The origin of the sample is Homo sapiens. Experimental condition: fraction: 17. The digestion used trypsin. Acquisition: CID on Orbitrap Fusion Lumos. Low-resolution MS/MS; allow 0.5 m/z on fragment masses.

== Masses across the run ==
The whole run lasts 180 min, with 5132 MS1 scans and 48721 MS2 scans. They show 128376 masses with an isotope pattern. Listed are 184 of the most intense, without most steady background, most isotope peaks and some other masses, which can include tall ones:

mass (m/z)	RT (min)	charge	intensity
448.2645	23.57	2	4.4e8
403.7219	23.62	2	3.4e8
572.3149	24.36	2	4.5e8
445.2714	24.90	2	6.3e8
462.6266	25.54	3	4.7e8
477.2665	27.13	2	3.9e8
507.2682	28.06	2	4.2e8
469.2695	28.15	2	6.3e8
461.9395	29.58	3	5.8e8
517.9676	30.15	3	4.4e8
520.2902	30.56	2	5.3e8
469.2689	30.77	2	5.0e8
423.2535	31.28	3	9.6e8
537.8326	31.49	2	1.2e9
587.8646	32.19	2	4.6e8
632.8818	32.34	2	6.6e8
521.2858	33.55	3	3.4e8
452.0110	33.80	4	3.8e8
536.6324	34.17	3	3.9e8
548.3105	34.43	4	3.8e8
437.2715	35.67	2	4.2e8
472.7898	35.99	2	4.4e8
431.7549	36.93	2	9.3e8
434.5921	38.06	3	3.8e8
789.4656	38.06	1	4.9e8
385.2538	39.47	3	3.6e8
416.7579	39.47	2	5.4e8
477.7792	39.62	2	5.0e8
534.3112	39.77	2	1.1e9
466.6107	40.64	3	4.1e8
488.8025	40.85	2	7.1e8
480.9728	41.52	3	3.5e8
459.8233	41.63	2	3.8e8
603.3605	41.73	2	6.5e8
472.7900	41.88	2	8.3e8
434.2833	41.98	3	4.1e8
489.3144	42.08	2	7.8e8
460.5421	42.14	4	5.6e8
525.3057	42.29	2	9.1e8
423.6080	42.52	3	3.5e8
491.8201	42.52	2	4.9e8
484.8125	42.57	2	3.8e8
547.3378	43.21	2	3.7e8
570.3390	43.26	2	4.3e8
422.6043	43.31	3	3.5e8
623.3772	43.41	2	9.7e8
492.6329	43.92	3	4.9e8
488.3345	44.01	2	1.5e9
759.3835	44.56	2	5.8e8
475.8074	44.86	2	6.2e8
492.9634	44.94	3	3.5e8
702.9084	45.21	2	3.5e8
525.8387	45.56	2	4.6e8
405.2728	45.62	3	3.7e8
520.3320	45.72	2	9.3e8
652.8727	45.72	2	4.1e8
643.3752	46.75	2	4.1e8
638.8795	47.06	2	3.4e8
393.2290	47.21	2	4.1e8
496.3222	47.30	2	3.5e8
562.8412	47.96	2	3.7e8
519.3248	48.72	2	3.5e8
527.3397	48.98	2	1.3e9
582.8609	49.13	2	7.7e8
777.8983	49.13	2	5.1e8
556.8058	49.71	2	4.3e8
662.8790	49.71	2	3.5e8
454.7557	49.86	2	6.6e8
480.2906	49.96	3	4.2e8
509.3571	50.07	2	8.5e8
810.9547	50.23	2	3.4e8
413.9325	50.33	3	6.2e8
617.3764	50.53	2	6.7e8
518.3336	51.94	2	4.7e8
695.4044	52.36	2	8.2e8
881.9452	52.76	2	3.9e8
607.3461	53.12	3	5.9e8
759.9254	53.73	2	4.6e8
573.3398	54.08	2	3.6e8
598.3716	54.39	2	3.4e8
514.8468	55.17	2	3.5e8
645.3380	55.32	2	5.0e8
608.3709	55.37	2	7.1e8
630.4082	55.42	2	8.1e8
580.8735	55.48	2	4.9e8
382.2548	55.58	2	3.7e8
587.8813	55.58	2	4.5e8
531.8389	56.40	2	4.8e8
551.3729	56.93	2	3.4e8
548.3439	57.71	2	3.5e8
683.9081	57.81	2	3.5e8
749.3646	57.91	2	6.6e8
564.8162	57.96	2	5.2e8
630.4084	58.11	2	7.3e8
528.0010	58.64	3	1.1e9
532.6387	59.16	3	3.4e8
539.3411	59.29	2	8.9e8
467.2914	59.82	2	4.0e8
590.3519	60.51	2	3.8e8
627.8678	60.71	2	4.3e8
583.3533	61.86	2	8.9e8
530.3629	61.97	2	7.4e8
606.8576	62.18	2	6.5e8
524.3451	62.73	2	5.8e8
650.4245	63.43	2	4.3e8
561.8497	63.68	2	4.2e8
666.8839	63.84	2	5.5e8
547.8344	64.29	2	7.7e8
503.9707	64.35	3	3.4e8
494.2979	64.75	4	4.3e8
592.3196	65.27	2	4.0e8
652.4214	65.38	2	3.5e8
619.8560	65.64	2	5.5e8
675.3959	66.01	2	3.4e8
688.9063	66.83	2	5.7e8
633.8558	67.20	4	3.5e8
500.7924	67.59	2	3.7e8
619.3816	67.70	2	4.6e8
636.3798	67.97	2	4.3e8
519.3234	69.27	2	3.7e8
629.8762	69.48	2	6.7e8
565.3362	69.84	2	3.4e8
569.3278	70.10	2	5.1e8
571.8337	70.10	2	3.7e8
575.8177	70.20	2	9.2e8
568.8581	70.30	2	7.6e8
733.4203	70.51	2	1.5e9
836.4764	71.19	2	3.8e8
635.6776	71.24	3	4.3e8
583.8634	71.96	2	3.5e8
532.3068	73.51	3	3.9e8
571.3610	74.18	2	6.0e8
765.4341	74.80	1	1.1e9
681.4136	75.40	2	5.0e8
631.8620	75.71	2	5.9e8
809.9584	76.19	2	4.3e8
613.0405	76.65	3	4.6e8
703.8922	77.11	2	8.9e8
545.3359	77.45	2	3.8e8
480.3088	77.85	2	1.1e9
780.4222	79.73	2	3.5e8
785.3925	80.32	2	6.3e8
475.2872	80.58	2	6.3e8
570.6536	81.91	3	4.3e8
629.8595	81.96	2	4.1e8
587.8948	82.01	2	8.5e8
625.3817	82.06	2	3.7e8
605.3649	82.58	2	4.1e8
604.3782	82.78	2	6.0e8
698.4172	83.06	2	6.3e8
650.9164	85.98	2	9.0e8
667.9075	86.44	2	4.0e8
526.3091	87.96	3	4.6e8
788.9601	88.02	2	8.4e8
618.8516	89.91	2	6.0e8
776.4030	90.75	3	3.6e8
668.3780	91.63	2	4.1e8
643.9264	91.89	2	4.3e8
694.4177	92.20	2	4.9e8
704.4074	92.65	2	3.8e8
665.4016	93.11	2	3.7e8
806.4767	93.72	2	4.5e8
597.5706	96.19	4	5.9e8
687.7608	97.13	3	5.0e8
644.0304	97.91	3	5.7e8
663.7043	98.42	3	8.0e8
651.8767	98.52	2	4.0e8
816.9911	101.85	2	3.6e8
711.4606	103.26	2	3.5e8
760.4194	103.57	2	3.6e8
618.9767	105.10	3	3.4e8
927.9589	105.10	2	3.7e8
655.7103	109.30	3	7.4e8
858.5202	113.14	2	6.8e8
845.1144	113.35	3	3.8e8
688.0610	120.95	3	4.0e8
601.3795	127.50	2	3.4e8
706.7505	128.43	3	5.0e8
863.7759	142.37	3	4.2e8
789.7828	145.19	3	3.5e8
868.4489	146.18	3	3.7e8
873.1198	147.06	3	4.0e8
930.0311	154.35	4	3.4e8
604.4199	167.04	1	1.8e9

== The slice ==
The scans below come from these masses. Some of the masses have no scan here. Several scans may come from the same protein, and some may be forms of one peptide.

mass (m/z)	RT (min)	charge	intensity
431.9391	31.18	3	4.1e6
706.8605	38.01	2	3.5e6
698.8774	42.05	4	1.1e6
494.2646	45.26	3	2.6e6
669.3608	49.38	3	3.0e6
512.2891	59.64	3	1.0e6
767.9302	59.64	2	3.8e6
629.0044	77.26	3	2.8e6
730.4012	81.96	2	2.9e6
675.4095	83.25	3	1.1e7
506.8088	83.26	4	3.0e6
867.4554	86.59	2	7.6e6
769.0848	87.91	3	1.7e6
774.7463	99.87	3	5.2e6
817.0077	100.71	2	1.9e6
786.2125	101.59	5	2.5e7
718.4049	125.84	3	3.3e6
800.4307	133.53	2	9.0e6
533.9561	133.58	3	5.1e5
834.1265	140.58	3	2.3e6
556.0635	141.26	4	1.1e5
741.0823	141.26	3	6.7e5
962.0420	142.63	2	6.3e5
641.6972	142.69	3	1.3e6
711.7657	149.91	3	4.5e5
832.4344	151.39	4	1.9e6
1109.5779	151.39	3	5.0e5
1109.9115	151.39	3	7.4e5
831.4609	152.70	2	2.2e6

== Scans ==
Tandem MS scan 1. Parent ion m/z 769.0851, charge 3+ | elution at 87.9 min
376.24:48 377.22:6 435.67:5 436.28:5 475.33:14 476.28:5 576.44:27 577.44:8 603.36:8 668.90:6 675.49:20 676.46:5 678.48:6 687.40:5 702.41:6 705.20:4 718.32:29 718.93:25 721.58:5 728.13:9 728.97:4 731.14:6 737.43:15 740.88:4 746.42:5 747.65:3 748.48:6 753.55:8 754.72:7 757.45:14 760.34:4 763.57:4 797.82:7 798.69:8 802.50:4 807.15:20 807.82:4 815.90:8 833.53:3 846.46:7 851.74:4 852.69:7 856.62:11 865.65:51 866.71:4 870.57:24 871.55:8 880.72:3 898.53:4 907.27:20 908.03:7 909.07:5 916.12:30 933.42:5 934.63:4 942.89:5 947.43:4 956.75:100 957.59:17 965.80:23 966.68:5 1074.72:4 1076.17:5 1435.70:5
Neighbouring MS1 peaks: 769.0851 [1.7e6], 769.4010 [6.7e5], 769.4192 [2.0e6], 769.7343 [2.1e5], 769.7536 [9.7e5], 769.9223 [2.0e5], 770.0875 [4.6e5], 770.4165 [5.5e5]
Ions assigned: 376.24 y1 +K[TMT6plex] | 603.36 y4 +GGI | 702.41 y5 +V | 870.57 y7 +PA | 576.44 b9^2 | 668.90 b11^2 +GQ | 1435.70 b12 +V | 718.32 b12^2 | 802.50 b14^2 +PA | 965.80 b18^2 | 956.75 b18-18^2 | 377.22 y1 iso1 | 871.55 y7 iso1
Best match: [TMT6plex]-MC[Carbamidomethyl]ISSTGNAGQVPAVGGIK[TMT6plex] (90%)
Protein: SNF-related serine/threonine-protein kinase (SNRK, Q9NRH2)

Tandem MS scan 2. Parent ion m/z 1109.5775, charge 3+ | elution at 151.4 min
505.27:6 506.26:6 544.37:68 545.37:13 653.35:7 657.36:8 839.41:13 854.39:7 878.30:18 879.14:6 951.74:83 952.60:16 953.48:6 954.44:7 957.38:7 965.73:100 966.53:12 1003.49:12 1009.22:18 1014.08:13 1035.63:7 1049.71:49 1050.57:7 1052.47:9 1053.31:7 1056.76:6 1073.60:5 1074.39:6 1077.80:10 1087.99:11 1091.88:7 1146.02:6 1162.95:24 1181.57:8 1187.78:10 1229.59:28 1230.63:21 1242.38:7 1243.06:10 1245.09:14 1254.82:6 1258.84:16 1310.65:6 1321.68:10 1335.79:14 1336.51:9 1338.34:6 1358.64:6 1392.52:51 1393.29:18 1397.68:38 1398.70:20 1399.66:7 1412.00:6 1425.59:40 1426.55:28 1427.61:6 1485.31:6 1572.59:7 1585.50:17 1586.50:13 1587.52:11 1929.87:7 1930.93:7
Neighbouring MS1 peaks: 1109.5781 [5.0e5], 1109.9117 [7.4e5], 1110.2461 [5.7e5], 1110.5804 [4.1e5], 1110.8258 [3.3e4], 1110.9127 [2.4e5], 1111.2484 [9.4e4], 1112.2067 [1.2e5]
Ions assigned: 544.37 y3 +PAK[TMT6plex] | 657.36 y4 +I | 1003.49 y6 +C[Carbamidomethyl]W | 1229.59 y8 +PE | 1397.68 y10 +PA | 878.30 y11^2 +K[TMT6plex] | 951.74 y12^2 +F | 1009.22 y13^2 +D | 1073.60 y14^2 +E | 1187.78 y16^2 +VE | 1245.09 y17^2 +N | 506.26 b2 +[TMT6plex]-EF | 653.35 b3 +F | 839.41 b4 +W | 1052.47 b6 +NV | 1181.57 b7 +E | 1310.65 b8 +E | 1425.59 b9 +D | 1572.59 b10 +F | 1929.87 b11 +K[TMT6plex] | 965.73 b11^2 | 1014.08 b12^2 +P | 1049.71 b13^2 +A | 1162.95 b15^2 +PE | 1243.06 b16^2 +C[Carbamidomethyl] | 1335.79 b17^2 +W | 1392.52 b18^2 +I | 545.37 y3 iso1 | 1053.31 b6 iso1 | 1230.63 y8 iso1 | 1398.70 y10 iso1 | 1426.55 b9 iso1 | 1930.93 b11 iso1
Best match: [TMT6plex]-EFFWNVEEDFK[TMT6plex]PAPEC[Carbamidomethyl]WIPAK[TMT6plex] (99%)
Protein: RNA ligase 1 (RLIG1, Q8N999)

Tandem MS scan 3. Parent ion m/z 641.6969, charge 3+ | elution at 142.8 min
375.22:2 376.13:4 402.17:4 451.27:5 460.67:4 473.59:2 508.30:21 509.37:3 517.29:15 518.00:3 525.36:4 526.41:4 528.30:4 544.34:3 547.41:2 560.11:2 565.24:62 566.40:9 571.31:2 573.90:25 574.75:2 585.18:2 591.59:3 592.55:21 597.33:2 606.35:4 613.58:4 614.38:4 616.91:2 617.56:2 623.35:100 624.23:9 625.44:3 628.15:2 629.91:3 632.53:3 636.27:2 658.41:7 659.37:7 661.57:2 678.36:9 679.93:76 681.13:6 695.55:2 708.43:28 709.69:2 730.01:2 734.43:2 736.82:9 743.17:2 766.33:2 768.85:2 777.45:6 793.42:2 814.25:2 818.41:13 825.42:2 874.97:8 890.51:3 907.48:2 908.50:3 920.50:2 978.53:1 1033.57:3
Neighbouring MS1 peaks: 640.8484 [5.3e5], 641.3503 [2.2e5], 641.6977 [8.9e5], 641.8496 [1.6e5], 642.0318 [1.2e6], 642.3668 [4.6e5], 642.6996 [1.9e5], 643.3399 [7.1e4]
Ions assigned: 451.27 y3 +YLR | 508.30 y4 +G | 565.24 y5 +G | 678.36 y6 +L | 777.45 y7 +V | 890.51 y8 +L | 920.50 b6 | 1033.57 b7 +I | 517.29 b7^2 | 573.90 b8^2 +L | 623.35 b9^2 +V | 679.93 b10^2 +L | 736.82 b12^2 +GG | 818.41 b13^2 +Y | 874.97 b14^2 +L | 708.43 b11^2 or y13-18^2 | 509.37 y4 iso1 | 566.40 y5 iso1
Best match: [TMT6plex]-YPTAEEILVLGGYLR (99%)
Protein: Phostensin (PPP1R18, Q6NYC8)

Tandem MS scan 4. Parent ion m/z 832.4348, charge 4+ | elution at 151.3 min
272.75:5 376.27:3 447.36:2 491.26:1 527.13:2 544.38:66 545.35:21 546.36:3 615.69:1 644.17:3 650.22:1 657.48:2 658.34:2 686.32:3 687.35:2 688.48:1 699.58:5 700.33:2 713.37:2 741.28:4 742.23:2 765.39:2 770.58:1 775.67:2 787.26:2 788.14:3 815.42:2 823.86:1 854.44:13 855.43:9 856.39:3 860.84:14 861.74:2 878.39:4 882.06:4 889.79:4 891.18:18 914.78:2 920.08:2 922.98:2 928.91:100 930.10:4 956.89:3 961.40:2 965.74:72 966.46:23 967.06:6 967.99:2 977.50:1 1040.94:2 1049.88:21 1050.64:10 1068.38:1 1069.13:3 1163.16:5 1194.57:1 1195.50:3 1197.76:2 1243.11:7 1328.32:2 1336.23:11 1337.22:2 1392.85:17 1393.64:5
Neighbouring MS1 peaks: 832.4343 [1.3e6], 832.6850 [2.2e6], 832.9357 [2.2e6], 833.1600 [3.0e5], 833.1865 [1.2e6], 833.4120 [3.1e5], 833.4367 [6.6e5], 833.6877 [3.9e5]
The same neutral mass as scan 2, in a different charge state and at about the same time. Recurring here: that scan's b11^2, b13^2, y3, y4 and y11^2.
Ions assigned: 376.27 y1 +K[TMT6plex] | 447.36 y2 +A | 544.38 y3 +P | 272.75 y3^2 | 657.48 y4 +I | 699.58 y10^2 | 878.39 y11^2 +K[TMT6plex] | 965.74 b11^2 | 1049.88 b13^2 +PA | 545.35 y3 iso1
Best match: [TMT6plex]-EFFWNVEEDFK[TMT6plex]PAPEC[Carbamidomethyl]WIPAK[TMT6plex] (90%)
Protein: RNA ligase 1 (RLIG1, Q8N999)

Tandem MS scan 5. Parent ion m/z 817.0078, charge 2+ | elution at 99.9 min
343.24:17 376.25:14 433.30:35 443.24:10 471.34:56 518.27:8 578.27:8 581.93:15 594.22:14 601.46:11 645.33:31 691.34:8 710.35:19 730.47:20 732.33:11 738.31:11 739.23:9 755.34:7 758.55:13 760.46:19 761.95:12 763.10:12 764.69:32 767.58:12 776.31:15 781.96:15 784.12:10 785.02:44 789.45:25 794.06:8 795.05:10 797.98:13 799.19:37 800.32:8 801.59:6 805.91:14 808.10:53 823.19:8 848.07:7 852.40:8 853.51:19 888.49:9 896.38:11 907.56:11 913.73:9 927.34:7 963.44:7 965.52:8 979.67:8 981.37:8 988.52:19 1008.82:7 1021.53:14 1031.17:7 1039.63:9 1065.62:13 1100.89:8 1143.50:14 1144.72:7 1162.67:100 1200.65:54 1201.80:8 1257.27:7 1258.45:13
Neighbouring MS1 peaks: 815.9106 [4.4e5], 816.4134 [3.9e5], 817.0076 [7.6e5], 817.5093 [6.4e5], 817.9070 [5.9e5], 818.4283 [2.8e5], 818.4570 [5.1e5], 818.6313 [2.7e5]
Ions assigned: 376.25 y1 +K[TMT6plex] | 433.30 y2 +G | 645.33 y4 +PD | 758.55 y5 +L | 1065.62 y8 +PPL | 1162.67 y9 +P | 581.93 y9^2 | 343.24 b1 +[TMT6plex]-L | 471.34 b2 +Q | 988.52 b7 | 1200.65 b9 +PD | 853.51 y6-18 | 443.24 a2 | 808.10 parent-18^2 | 1201.80 b9 iso1
Best match: [TMT6plex]-LQPPPLLPDGK[TMT6plex] (99%)
Protein: Coiled-coil domain-containing protein 9B (CCDC9B, Q6ZUT6)

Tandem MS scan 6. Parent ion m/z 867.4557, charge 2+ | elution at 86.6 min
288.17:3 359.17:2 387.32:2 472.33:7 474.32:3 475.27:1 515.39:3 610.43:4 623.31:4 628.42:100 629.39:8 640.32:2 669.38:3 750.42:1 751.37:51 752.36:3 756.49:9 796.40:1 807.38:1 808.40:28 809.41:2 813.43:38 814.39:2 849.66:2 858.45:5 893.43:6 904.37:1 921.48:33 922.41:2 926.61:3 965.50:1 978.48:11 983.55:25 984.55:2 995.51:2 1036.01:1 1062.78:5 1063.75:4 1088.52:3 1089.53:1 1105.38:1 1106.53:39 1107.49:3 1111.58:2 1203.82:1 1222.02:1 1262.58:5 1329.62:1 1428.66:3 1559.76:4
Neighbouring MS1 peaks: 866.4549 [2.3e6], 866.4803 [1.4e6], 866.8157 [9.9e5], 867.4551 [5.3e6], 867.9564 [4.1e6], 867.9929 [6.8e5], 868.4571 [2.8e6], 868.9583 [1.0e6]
Ions assigned: 288.17 y2 +LR | 387.32 y3 +V | 474.32 y4 +S | 628.42 y6 +PG | 756.49 y7 +Q | 813.43 y8 +G | 926.61 y9 +L | 983.55 y10 +G | 1262.58 y12 +C[Trioxidation]Q | 359.17 b1 +[TMT6plex]-E | 472.33 b2 +L | 623.31 b3 +C[Trioxidation] | 751.37 b4 +Q | 808.40 b5 +G | 921.48 b6 +L | 978.48 b7 +G | 1106.53 b8 +Q | 1559.76 b13 | 610.43 y6-18 | 1088.52 b8-18 | 1329.62 b11-18 | 1428.66 b12-18 | 893.43 a6 | 858.45 parent-18^2 | 475.27 y4 iso1 | 629.39 y6 iso1 | 752.36 b4 iso1 | 809.41 b5 iso1 | 814.39 y8 iso1 | 922.41 b6 iso1 | 984.55 y10 iso1 | 1107.49 b8 iso1
Best match: [TMT6plex]-ELC[Trioxidation]QGLGQPGSVLR (90%)
Protein: Ribonuclease inhibitor (RNH1, P13489)

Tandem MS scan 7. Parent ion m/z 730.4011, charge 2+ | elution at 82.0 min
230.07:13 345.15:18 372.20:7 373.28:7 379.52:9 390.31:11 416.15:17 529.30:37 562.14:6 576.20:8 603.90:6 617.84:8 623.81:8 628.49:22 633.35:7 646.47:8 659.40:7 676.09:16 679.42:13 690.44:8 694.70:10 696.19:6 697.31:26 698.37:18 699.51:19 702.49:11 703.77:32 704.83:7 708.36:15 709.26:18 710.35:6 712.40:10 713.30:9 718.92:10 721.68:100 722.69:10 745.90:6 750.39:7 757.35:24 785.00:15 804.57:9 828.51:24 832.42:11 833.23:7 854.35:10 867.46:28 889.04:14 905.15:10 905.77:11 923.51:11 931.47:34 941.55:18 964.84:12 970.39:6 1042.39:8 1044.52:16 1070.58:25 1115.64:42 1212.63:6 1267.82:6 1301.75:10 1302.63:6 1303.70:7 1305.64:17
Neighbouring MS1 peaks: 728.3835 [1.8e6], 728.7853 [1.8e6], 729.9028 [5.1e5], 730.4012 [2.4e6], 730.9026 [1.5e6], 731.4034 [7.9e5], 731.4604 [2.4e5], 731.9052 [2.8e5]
Ions assigned: 390.31 y3 +TNR | 832.42 y7 | 931.47 y8 +V | 1044.52 y9 +I | 1115.64 y10 +A | 345.15 b1 +[TMT6plex]-D | 416.15 b2 +A | 529.30 b3 +I | 628.49 b4 +V | 757.35 b5 +E | 828.51 b6 +A | 941.55 b7 +L | 1070.58 b8 +E | 372.20 y3-18 | 373.28 y3-17 | 923.51 b7-18 | 721.68 parent-18^2 | 833.23 y7 iso1
Best match: [TMT6plex]-DAIVEALETNR (99%)
Protein: SNF-related serine/threonine-protein kinase (SNRK, Q9NRH2)

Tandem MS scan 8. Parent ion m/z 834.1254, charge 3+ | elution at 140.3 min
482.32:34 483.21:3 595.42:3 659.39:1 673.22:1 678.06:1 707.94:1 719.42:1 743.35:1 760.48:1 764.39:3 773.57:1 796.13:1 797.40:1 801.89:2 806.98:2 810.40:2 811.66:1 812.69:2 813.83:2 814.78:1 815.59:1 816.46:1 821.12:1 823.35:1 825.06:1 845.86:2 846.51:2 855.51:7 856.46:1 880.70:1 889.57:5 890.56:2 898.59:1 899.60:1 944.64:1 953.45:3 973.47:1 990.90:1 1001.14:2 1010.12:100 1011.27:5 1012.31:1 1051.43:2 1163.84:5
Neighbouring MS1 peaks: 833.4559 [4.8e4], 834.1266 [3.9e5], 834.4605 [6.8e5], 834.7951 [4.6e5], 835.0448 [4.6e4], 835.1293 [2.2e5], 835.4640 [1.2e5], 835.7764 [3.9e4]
Ions assigned: 482.32 y4 | 595.42 y5 +L | 855.51 b6 | 764.39 b12^2 | 845.86 b13^2 +Y | 889.57 b14^2 +S | 953.45 b15^2 +Q | 1010.12 b16^2 +L | 1163.84 b19^2 +PPL | 483.21 y4 iso1 | 856.46 b6 iso1
Best match: [TMT6plex]-LPNSTLPEGFELYSQLPPLR (90%)
Protein: RNA polymerase II-associated protein 1 (RPAP1, Q9BWH6)

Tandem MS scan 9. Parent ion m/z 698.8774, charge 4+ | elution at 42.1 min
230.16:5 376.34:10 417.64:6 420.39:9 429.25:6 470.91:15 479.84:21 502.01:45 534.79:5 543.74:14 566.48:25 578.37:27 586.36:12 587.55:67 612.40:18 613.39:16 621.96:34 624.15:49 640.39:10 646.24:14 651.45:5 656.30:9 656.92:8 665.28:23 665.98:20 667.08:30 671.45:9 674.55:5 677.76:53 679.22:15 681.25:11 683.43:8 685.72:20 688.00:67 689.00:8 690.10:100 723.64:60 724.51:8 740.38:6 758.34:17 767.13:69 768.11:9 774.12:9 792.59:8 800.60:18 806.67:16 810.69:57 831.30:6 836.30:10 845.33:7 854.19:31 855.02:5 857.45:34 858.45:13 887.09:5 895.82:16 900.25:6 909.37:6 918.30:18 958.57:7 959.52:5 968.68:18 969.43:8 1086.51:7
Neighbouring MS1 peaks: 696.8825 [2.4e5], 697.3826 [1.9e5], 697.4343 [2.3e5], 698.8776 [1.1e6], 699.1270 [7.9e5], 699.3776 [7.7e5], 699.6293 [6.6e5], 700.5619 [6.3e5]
Ions assigned: 376.34 y1 +K[TMT6plex] | 502.01 y5^2 | 566.48 y6^2 +E | 624.15 y7^2 +D | 688.00 y8^2 +Q | 723.64 y9^2 +A | 767.13 y10^2 +S | 810.69 y11^2 +S | 854.19 y12^2 +S | 918.30 y13^2 +Q | 612.40 y13^3 | 968.68 y14^2 +T | 646.24 y14^3 | 671.45 b4 | 758.34 b5 +S | 857.45 b6 +V | 958.57 b7 +T | 1086.51 b8 +Q | 587.55 b9^2 +S | 674.55 b11^2 +SS | 774.12 b13^2 +AQ | 831.30 b14^2 +D | 895.82 b15^2 +E | 740.38 b5-18 | 621.96 b10-18^2 | 887.09 b15-18^2 | 858.45 b6 iso1 | 959.52 b7 iso1
Best match: [TMT6plex]-NPETSVTQSSSAQDEPATK[TMT6plex]K[TMT6plex] (99%)
Protein: Pre-mRNA-splicing factor CWC22 homolog (CWC22, Q9HCG8)

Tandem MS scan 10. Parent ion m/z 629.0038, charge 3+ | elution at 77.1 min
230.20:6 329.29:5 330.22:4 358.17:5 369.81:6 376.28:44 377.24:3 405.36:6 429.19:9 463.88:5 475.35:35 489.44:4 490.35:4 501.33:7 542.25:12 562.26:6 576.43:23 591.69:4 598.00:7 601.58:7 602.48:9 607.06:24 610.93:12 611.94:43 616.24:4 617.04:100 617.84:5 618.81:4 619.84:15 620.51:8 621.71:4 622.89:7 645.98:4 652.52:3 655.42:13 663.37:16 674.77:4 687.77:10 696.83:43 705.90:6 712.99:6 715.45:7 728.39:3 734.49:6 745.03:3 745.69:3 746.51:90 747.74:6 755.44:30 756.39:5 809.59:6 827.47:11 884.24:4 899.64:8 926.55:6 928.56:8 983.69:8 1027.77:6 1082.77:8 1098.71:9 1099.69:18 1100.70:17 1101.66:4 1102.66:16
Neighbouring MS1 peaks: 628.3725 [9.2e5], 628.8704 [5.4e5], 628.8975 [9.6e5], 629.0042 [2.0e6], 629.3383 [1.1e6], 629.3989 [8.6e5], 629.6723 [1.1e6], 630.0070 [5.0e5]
Ions assigned: none
Best match: unknown

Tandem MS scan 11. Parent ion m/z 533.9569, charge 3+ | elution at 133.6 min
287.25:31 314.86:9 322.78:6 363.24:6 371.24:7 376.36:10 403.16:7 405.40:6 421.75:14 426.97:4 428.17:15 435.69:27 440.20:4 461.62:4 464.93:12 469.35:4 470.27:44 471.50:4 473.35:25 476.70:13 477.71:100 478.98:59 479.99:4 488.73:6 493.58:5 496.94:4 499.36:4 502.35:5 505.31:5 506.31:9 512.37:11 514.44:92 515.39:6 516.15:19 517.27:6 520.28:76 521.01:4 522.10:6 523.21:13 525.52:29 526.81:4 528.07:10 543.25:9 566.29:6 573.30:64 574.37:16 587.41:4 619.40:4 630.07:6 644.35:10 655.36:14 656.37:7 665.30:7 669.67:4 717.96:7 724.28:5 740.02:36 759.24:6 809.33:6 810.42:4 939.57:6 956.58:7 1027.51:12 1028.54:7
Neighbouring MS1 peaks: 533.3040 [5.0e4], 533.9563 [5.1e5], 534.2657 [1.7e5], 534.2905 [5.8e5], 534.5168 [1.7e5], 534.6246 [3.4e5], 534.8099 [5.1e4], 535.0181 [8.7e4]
Ions assigned: 363.24 y3 +TSR | 573.30 y5 +PL | 287.25 y5^2 | 644.35 y6 +A | 322.78 y6^2 | 473.35 y9^2 +PGF | 655.36 b3 +[TMT6plex]-FFM | 809.33 b5 +PG | 956.58 b6 +F | 478.98 b6^2 | 1027.51 b7 +A | 514.44 b7^2 | 619.40 b9^2 +PL | 506.31 b2-18 | 528.07 parent-18^3 | 574.37 y5 iso1 | 656.37 b3 iso1 | 1028.54 b7 iso1
Best match: [TMT6plex]-FFMPGFAPLTSR (99%)
Protein: Tubulin beta chain (TUBB, P07437) (or a close relative)

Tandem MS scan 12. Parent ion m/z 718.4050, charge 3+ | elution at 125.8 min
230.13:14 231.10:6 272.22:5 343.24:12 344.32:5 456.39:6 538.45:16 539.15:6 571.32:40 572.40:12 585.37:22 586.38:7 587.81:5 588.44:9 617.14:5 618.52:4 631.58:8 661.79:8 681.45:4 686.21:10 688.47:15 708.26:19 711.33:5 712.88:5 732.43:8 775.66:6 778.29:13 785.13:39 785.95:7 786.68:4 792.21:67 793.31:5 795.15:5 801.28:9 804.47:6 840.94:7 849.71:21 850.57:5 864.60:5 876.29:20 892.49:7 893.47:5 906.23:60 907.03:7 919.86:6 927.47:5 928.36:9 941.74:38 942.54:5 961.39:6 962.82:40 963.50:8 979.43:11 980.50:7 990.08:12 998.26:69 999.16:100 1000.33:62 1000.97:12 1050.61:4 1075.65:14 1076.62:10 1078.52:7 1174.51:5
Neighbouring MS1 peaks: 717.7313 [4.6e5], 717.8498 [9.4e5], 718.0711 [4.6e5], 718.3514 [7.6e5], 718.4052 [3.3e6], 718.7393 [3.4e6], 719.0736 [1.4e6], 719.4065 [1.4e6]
Ions assigned: 272.22 y2 +PR | 571.32 y5 +PAM | 1075.65 y7 +FK[TMT6plex] | 538.45 y7^2 | 587.81 y8^2 +V | 631.58 y9^2 +S | 711.33 y10^2 +C[Carbamidomethyl] | 785.13 y11^2 +F | 849.71 y12^2 +E | 906.23 y13^2 +L | 343.24 b1 +[TMT6plex]-L | 456.39 b2 +L | 585.37 b3 +E | 732.43 b4 +F | 892.49 b5 +C[Carbamidomethyl] | 979.43 b6 +S | 1078.52 b7 +V | 792.21 b9^2 +FK[TMT6plex] | 876.29 b11^2 +PA | 941.74 b12^2 +M | 990.08 b13^2 +P | 961.39 b6-18 | 572.40 y5 iso1 | 586.38 b3 iso1 | 893.47 b5 iso1 | 980.50 b6 iso1 | 1076.62 y7 iso1
Best match: [TMT6plex]-LLEFC[Carbamidomethyl]SVFK[TMT6plex]PAMPR (99%)
Protein: Cyclin-H (CCNH, P51946)

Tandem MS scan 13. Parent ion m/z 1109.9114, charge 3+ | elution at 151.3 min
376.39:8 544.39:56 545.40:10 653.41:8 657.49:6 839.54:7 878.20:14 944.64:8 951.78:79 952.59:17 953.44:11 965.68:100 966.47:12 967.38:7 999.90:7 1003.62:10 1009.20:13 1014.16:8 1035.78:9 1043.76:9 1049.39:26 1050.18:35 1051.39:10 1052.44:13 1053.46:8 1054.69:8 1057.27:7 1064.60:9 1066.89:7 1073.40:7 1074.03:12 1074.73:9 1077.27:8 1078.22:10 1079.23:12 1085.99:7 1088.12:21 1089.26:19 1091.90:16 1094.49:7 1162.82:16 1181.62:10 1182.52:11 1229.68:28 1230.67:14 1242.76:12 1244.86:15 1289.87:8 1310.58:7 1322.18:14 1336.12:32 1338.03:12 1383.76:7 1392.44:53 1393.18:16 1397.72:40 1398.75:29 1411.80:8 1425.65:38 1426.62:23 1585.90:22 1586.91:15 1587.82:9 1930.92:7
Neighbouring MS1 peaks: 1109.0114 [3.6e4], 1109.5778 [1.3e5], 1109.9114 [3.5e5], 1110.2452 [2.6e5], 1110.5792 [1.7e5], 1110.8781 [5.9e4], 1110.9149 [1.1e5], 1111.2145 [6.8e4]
Ions assigned: 376.39 y1 +K[TMT6plex] | 544.39 y3 +PA | 657.49 y4 +I | 1003.62 y6 +C[Carbamidomethyl]W | 1229.68 y8 +PE | 1397.72 y10 +PA | 878.20 y11^2 +K[TMT6plex] | 951.78 y12^2 +F | 1009.20 y13^2 +D | 1074.03 y14^2 +E | 1244.86 y17^2 +NVE | 1338.03 y18^2 +W | 653.41 b3 +[TMT6plex]-EFF | 839.54 b4 +W | 1052.44 b6 +NV | 1181.62 b7 +E | 1310.58 b8 +E | 1425.65 b9 +D | 965.68 b11^2 +FK[TMT6plex] | 1014.16 b12^2 +P | 1049.39 b13^2 +A | 1162.82 b15^2 +PE | 1242.76 b16^2 +C[Carbamidomethyl] | 1336.12 b17^2 +W | 1392.44 b18^2 +I | 1064.60 y14-18^2 | 545.40 y3 iso1 | 1053.46 b6 iso1 | 1230.67 y8 iso1 | 1398.75 y10 iso1 | 1426.62 b9 iso1
Best match: [TMT6plex]-EFFWNVEEDFK[TMT6plex]PAPEC[Carbamidomethyl]WIPAK[TMT6plex] picked at isotope +1 (99%)
Protein: RNA ligase 1 (RLIG1, Q8N999)

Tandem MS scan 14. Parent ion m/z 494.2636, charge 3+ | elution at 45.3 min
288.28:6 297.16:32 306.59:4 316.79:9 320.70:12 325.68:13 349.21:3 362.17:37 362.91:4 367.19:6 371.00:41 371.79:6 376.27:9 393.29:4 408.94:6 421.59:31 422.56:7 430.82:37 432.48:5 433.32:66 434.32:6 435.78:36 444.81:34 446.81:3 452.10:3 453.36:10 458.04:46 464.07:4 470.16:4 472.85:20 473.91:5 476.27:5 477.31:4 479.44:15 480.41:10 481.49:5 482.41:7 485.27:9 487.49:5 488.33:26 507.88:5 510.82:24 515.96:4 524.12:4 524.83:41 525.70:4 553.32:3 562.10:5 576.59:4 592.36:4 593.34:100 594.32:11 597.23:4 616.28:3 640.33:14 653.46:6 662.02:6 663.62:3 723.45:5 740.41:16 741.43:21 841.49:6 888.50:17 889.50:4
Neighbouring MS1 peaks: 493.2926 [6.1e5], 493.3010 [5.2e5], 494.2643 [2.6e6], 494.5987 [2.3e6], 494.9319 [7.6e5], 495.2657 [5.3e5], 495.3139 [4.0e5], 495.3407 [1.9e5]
Ions assigned: 376.27 y1 +K[TMT6plex] | 433.32 y2 +G | 593.34 y3 +C[Carbamidomethyl] | 297.16 y3^2 | 740.41 y4 +F | 371.00 y4^2 | 841.49 y5 +T | 421.59 y5^2 | 367.19 b1 +[TMT6plex]-H | 640.33 b3 +LC[Carbamidomethyl] | 320.70 b3^2 | 741.43 b4 +T | 888.50 b5 +F | 444.81 b5^2 | 524.83 b6^2 +C[Carbamidomethyl] | 553.32 b7^2 +G | 435.78 b5-18^2 | 488.33 parent-18^3 | 434.32 y2 iso1 | 594.32 y3 iso1 | 889.50 b5 iso1
Best match: [TMT6plex]-HLC[Carbamidomethyl]TFC[Carbamidomethyl]GK[TMT6plex] (99%)
Protein: Transcription factor Ovo-like 2 (OVOL2, Q9BRP0)

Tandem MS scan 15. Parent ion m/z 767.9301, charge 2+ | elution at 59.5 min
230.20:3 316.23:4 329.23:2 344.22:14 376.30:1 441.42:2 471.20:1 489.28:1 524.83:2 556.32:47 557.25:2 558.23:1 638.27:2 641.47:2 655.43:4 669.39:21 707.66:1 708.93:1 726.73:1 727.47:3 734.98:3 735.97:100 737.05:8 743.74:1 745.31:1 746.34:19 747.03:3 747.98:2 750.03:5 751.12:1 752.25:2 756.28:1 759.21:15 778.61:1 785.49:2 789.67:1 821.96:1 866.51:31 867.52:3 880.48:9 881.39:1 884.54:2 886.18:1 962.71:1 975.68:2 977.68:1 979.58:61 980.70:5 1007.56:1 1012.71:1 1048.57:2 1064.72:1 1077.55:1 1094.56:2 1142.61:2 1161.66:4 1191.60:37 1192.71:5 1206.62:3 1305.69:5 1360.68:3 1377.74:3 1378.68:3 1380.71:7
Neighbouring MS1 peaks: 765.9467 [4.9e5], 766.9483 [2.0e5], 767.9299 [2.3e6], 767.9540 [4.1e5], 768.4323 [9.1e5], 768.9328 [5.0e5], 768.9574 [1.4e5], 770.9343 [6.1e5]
Ions assigned: 655.43 y6 | 866.51 y8 +PN | 979.58 y9 +I | 1191.60 y11 +PD | 344.22 b1 +[TMT6plex]-N | 556.32 b3 +PD | 669.39 b4 +I | 880.48 b6 +PN | 1048.57 b8 +PA | 1161.66 b9 +L | 1360.68 b11 +AQ | 316.23 a1 | 641.47 a4 | 759.21 parent-18^2 | 557.25 b3 iso1 | 867.52 y8 iso1 | 881.39 b6 iso1 | 980.70 y9 iso1 | 1192.71 y11 iso1
Best match: [TMT6plex]-NPDIPNPALAQR (99%)
Protein: SWI/SNF-related matrix-associated actin-dependent regulator of chromatin subfamily A member 1 (SMARCA1, P28370)

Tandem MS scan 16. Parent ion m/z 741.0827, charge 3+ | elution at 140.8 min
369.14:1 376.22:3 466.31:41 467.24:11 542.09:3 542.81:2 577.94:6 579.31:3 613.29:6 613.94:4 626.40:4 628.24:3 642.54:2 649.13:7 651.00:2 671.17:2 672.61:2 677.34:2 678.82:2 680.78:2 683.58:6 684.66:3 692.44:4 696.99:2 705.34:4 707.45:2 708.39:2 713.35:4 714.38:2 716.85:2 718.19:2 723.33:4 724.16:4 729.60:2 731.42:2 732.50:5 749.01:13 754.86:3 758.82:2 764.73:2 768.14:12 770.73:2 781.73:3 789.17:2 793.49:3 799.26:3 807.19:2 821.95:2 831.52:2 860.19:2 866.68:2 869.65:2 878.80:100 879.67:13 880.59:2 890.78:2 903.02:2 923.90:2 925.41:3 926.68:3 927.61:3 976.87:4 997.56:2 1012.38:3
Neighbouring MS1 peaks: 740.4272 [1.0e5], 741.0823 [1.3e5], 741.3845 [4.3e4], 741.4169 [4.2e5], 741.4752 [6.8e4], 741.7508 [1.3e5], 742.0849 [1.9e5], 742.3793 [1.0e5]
Ions assigned: 466.31 y4 | 579.31 y5 +L | 925.41 y8 +SMQ | 577.94 b11^2 | 692.44 b14^2 +AAS | 878.80 b17^2 +MQL | 749.01 b15-18^2 | 467.24 y4 iso1
Best match: [TMT6plex]-SVLQAAAAAAAAASMQLPPPR (90%)
Protein: TOX high mobility group box family member 4 (TOX4, O94842)

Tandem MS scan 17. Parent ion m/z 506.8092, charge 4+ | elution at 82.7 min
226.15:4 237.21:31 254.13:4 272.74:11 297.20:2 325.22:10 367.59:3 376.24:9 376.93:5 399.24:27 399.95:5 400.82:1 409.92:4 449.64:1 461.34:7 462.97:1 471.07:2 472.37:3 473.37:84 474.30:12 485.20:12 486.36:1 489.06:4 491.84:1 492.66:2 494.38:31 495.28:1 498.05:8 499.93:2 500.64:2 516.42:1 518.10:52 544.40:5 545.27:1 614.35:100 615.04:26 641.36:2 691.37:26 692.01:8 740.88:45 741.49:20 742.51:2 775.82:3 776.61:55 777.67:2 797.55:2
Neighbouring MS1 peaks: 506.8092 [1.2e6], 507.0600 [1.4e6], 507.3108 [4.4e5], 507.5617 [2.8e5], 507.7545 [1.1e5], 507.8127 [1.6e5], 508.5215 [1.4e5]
Ions assigned: 376.24 y1 +K[TMT6plex] | 473.37 y2 +P | 237.21 y2^2 | 544.40 y3 +A | 272.74 y3^2 | 797.55 y6 +PGV | 399.24 y6^2 | 614.35 b6^2 | 691.37 b8^2 +PG | 740.88 b9^2 +V | 776.61 b10^2 +A | 474.30 y2 iso1 | 545.27 y3 iso1
Best match: [TMT6plex]-K[TMT6plex]EEWPVPGVAPK[TMT6plex] (99%)
Protein: Phostensin (PPP1R18, Q6NYC8)

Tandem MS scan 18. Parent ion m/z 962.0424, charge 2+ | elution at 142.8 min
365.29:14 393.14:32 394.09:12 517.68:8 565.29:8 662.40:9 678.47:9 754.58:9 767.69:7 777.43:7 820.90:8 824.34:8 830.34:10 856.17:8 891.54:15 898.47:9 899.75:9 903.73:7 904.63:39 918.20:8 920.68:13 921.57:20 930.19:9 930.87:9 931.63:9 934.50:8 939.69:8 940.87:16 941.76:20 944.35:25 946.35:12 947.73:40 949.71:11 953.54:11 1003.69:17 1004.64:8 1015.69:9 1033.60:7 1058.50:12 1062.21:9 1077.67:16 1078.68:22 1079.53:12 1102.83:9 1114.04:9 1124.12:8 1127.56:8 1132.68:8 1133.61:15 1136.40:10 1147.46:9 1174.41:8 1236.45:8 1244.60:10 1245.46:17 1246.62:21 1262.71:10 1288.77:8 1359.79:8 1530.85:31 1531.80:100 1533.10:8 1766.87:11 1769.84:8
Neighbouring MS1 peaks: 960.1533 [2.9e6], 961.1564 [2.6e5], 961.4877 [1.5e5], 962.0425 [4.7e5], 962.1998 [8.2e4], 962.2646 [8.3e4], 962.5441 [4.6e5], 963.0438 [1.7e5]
Same neutral mass as scan 3, at another charge and at about the same time. The peaks in common include that scan's b6, b7, y5, y6 and y7.
Ions assigned: 565.29 y5 | 678.47 y6 +L | 777.43 y7 +V | 1003.69 y9 +IL | 1132.68 y10 +E | 1530.85 y14 | 393.14 b1 +[TMT6plex]-Y | 662.40 b4 +PTA | 920.68 b6 +EE | 1033.60 b7 +I | 1244.60 y11-17 | 365.29 a1 | 394.09 b1 iso1 | 1004.64 y9 iso1
Best match: [TMT6plex]-YPTAEEILVLGGYLR (99%)
Protein: Phostensin (PPP1R18, Q6NYC8)

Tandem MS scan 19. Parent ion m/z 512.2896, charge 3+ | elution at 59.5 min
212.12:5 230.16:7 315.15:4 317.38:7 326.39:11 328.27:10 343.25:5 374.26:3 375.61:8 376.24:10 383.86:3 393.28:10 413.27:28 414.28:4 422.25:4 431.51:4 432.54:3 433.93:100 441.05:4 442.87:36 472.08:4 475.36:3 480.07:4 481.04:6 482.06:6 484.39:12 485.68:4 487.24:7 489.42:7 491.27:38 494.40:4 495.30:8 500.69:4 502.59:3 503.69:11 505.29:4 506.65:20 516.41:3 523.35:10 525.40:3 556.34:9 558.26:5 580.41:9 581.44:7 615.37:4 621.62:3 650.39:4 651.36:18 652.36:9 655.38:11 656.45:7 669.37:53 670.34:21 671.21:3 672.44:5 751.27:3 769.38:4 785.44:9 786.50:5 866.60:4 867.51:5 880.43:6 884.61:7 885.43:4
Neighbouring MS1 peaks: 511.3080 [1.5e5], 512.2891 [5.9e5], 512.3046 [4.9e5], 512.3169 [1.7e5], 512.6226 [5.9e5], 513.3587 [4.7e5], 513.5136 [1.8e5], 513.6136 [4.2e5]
The same neutral mass as scan 15, in a different charge state and at about the same time. Recurring here: that scan's b3, b4, b6, y6 and y8.
Ions assigned: 374.26 y3 +AQR | 487.24 y4 +L | 558.26 y5 +A | 655.38 y6 +P | 328.27 y6^2 | 769.38 y7 +N | 866.60 y8 +P | 433.93 y8^2 | 556.34 b3 +[TMT6plex]-NPD | 669.37 b4 +I | 880.43 b6 +PN | 651.36 b4-18 | 413.27 a2 | 506.65 parent-18^3 | 670.34 b4 iso1
Best match: [TMT6plex]-NPDIPNPALAQR (99%)
Protein: SWI/SNF-related matrix-associated actin-dependent regulator of chromatin subfamily A member 1 (SMARCA1, P28370)

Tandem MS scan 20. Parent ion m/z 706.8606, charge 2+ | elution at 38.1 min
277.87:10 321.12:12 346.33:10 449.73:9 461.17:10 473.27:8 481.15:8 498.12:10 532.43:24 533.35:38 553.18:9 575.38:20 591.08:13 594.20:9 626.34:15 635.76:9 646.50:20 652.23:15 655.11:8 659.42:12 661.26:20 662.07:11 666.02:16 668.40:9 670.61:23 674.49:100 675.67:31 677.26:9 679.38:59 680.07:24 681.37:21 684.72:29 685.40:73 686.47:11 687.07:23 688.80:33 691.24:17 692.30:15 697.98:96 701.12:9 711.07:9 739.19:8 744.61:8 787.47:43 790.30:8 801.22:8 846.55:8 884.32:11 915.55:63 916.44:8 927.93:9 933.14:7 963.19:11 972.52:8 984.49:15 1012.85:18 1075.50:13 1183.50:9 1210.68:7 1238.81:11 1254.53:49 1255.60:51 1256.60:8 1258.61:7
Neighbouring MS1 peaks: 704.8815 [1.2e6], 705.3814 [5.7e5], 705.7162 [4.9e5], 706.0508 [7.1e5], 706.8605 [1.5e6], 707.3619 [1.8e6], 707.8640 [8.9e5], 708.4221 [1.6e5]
Ions assigned: 498.12 y3 +C[Carbamidomethyl]YR | 626.34 y4 +Q | 739.19 y5 +I | 461.17 b3 +[TMT6plex]-GSS | 575.38 b4 +N | 674.49 b5 +V | 787.47 b6 +I | 915.55 b7 +Q | 1075.50 b8 +C[Carbamidomethyl] | 1238.81 b9 +Y | 321.12 y2-17 | 481.15 y3-17 | 346.33 a2 | 1210.68 a9 | 697.98 parent-18^2 | 675.67 b5 iso1 | 916.44 b7 iso1
Best match: [TMT6plex]-GSSNVIQC[Carbamidomethyl]YR (99%)
Protein: Actin-binding LIM protein 3 (ABLIM3, O94929)

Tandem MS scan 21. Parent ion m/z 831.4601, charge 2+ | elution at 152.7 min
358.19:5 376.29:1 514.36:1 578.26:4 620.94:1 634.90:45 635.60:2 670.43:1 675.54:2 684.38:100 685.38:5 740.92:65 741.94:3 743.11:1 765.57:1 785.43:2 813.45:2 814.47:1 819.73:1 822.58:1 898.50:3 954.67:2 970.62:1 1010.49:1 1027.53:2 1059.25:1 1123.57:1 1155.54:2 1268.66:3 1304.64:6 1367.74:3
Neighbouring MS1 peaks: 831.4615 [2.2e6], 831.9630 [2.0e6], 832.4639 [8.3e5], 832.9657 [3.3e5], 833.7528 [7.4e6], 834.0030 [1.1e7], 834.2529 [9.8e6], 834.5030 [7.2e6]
Ions assigned: 1304.64 y11 | 358.19 b1 +[TMT6plex]-Q | 785.43 b5 | 898.50 b6 +L | 1027.53 b7 +E | 1155.54 b8 +Q | 1268.66 b9 +L | 1367.74 b10 +V | 1010.49 b7-17
Best match: [TMT6plex]-QPGC[Carbamidomethyl]LLEQLVLY (90%)
Protein: Ribonuclease inhibitor (RNH1, P13489)

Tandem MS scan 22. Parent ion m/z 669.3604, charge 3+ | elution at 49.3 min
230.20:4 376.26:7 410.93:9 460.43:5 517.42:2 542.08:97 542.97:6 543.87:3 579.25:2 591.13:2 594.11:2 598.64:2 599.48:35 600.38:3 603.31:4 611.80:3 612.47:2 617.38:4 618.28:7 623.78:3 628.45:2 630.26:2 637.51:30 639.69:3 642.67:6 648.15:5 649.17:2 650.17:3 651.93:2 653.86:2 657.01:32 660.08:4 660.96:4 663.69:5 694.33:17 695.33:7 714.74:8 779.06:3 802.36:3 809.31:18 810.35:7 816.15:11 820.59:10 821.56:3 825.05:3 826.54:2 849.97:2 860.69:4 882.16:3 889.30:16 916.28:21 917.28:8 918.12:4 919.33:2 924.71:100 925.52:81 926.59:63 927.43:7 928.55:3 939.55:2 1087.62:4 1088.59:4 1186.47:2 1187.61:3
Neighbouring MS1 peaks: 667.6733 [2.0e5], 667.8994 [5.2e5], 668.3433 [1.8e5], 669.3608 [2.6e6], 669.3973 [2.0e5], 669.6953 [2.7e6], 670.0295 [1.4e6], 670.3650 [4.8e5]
Ions assigned: 376.26 y1 +K[TMT6plex] | 820.59 y3 +SK[TMT6plex] | 410.93 y3^2 | 460.43 y4^2 +V | 542.08 y5^2 +Y | 599.48 y6^2 +D | 657.01 y7^2 +D | 714.74 y8^2 +D | 779.06 y9^2 +E | 860.69 y10^2 +Y | 579.25 b3 +[TMT6plex]-GYE | 694.33 b4 +D | 809.31 b5 +D | 1186.47 b8 +DYV | 637.51 b9^2 +S | 816.15 b10^2 +K[TMT6plex] | 695.33 b4 iso1 | 810.35 b5 iso1 | 821.56 y3 iso1
Best match: [TMT6plex]-GYEDDDYVSK[TMT6plex]K[TMT6plex] (99%)
Protein: Cyclin-H (CCNH, P51946)

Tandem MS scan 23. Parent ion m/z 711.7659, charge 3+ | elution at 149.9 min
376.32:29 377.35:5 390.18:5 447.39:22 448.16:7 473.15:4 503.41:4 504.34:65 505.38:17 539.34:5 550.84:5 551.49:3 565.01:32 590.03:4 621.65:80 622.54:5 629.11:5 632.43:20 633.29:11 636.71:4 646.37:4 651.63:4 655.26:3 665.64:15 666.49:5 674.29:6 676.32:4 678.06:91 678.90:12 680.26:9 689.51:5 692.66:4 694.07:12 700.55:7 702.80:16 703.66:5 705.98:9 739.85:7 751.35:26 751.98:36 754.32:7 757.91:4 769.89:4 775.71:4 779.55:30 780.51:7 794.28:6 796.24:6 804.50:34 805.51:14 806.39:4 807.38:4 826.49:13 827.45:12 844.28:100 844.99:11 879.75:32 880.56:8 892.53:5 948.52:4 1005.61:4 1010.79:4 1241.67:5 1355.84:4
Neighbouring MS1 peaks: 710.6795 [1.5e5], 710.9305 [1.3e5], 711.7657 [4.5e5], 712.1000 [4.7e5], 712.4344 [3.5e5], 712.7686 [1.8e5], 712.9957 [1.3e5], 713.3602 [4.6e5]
Ions assigned: 376.32 y1 +K[TMT6plex] | 447.39 y2 +A | 504.34 y3 +G | 632.43 y4 +Q | 779.55 y5 +F | 892.53 y6 +L | 1005.61 y7 +L | 503.41 y7^2 | 665.64 y10^2 +PNI | 804.50 b6 | 565.01 b9^2 +PNI | 1241.67 b10 +L | 621.65 b10^2 | 678.06 b11^2 +L | 751.35 b12^2 +F | 844.28 b14^2 +QG | 879.75 b15^2 +A | 505.38 y3 iso1 | 633.29 y4 iso1 | 780.51 y5 iso1 | 805.51 b6 iso1
Best match: [TMT6plex]-FGTVAVPNILLFQGAK[TMT6plex] (99%)
Protein: Thioredoxin domain-containing protein 15 (TXNDC15, Q96J42)

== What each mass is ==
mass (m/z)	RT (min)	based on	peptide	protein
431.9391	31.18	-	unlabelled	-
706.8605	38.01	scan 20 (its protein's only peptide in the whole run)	[TMT6plex]-GSSNVIQC[Carbamidomethyl]YR	ABLIM3 (rests on one peptide)
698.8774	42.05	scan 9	[TMT6plex]-NPETSVTQSSSAQDEPATK[TMT6plex]K[TMT6plex]	CWC22
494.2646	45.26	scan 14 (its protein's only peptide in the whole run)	[TMT6plex]-HLC[Carbamidomethyl]TFC[Carbamidomethyl]GK[TMT6plex]	OVOL2 (rests on one peptide)
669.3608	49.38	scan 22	[TMT6plex]-GYEDDDYVSK[TMT6plex]K[TMT6plex]	CCNH
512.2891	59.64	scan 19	[TMT6plex]-NPDIPNPALAQR	SMARCA1
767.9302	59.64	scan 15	[TMT6plex]-NPDIPNPALAQR	SMARCA1
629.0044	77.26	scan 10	unlabelled	-
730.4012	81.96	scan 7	[TMT6plex]-DAIVEALETNR	SNRK
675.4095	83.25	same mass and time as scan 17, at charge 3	[TMT6plex]-K[TMT6plex]EEWPVPGVAPK[TMT6plex]	PPP1R18
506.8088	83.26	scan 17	[TMT6plex]-K[TMT6plex]EEWPVPGVAPK[TMT6plex]	PPP1R18
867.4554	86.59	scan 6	[TMT6plex]-ELC[Trioxidation]QGLGQPGSVLR	RNH1
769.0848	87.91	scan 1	[TMT6plex]-MC[Carbamidomethyl]ISSTGNAGQVPAVGGIK[TMT6plex]	SNRK
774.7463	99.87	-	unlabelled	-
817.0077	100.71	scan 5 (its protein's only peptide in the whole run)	[TMT6plex]-LQPPPLLPDGK[TMT6plex]	CCDC9B (rests on one peptide)
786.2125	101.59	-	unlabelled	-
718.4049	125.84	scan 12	[TMT6plex]-LLEFC[Carbamidomethyl]SVFK[TMT6plex]PAMPR	CCNH
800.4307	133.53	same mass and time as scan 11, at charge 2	[TMT6plex]-FFMPGFAPLTSR	TUBB (or a close relative)
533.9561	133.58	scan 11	[TMT6plex]-FFMPGFAPLTSR	TUBB (or a close relative)
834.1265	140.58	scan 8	[TMT6plex]-LPNSTLPEGFELYSQLPPLR	RPAP1
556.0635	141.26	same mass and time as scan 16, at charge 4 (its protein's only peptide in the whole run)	[TMT6plex]-SVLQAAAAAAAAASMQLPPPR	TOX4 (rests on one peptide)
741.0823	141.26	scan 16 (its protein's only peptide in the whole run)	[TMT6plex]-SVLQAAAAAAAAASMQLPPPR	TOX4 (rests on one peptide)
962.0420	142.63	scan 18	[TMT6plex]-YPTAEEILVLGGYLR	PPP1R18
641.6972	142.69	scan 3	[TMT6plex]-YPTAEEILVLGGYLR	PPP1R18
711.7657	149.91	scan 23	[TMT6plex]-FGTVAVPNILLFQGAK[TMT6plex]	TXNDC15
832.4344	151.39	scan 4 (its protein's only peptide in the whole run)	[TMT6plex]-EFFWNVEEDFK[TMT6plex]PAPEC[Carbamidomethyl]WIPAK[TMT6plex]	RLIG1 (rests on one peptide)
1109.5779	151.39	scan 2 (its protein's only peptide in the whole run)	[TMT6plex]-EFFWNVEEDFK[TMT6plex]PAPEC[Carbamidomethyl]WIPAK[TMT6plex]	RLIG1 (rests on one peptide)
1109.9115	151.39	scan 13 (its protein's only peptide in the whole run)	[TMT6plex]-EFFWNVEEDFK[TMT6plex]PAPEC[Carbamidomethyl]WIPAK[TMT6plex] picked at isotope +1	RLIG1 (rests on one peptide)
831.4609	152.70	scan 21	[TMT6plex]-QPGC[Carbamidomethyl]LLEQLVLY	RNH1

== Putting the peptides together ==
- Scans 1 and 7: 2 peptides of SNF-related serine/threonine-protein kinase (SNRK, Q9NRH2). These scans cover residues 311-321 and 687-705 of its 765 residues.
- Scans 3, 17 and 18: 2 peptides of Phostensin (PPP1R18, Q6NYC8). These scans cover residues 279-290 and 506-520 of its 613 residues.
- Scans 6 and 21: 2 peptides of Ribonuclease inhibitor (RNH1, P13489). These scans cover residues 360-373 and 424-435 of its 461 residues.
- Scans 12 and 22: 2 peptides of Cyclin-H (CCNH, P51946). These scans cover residues 64-77 and 296-306 of its 323 residues.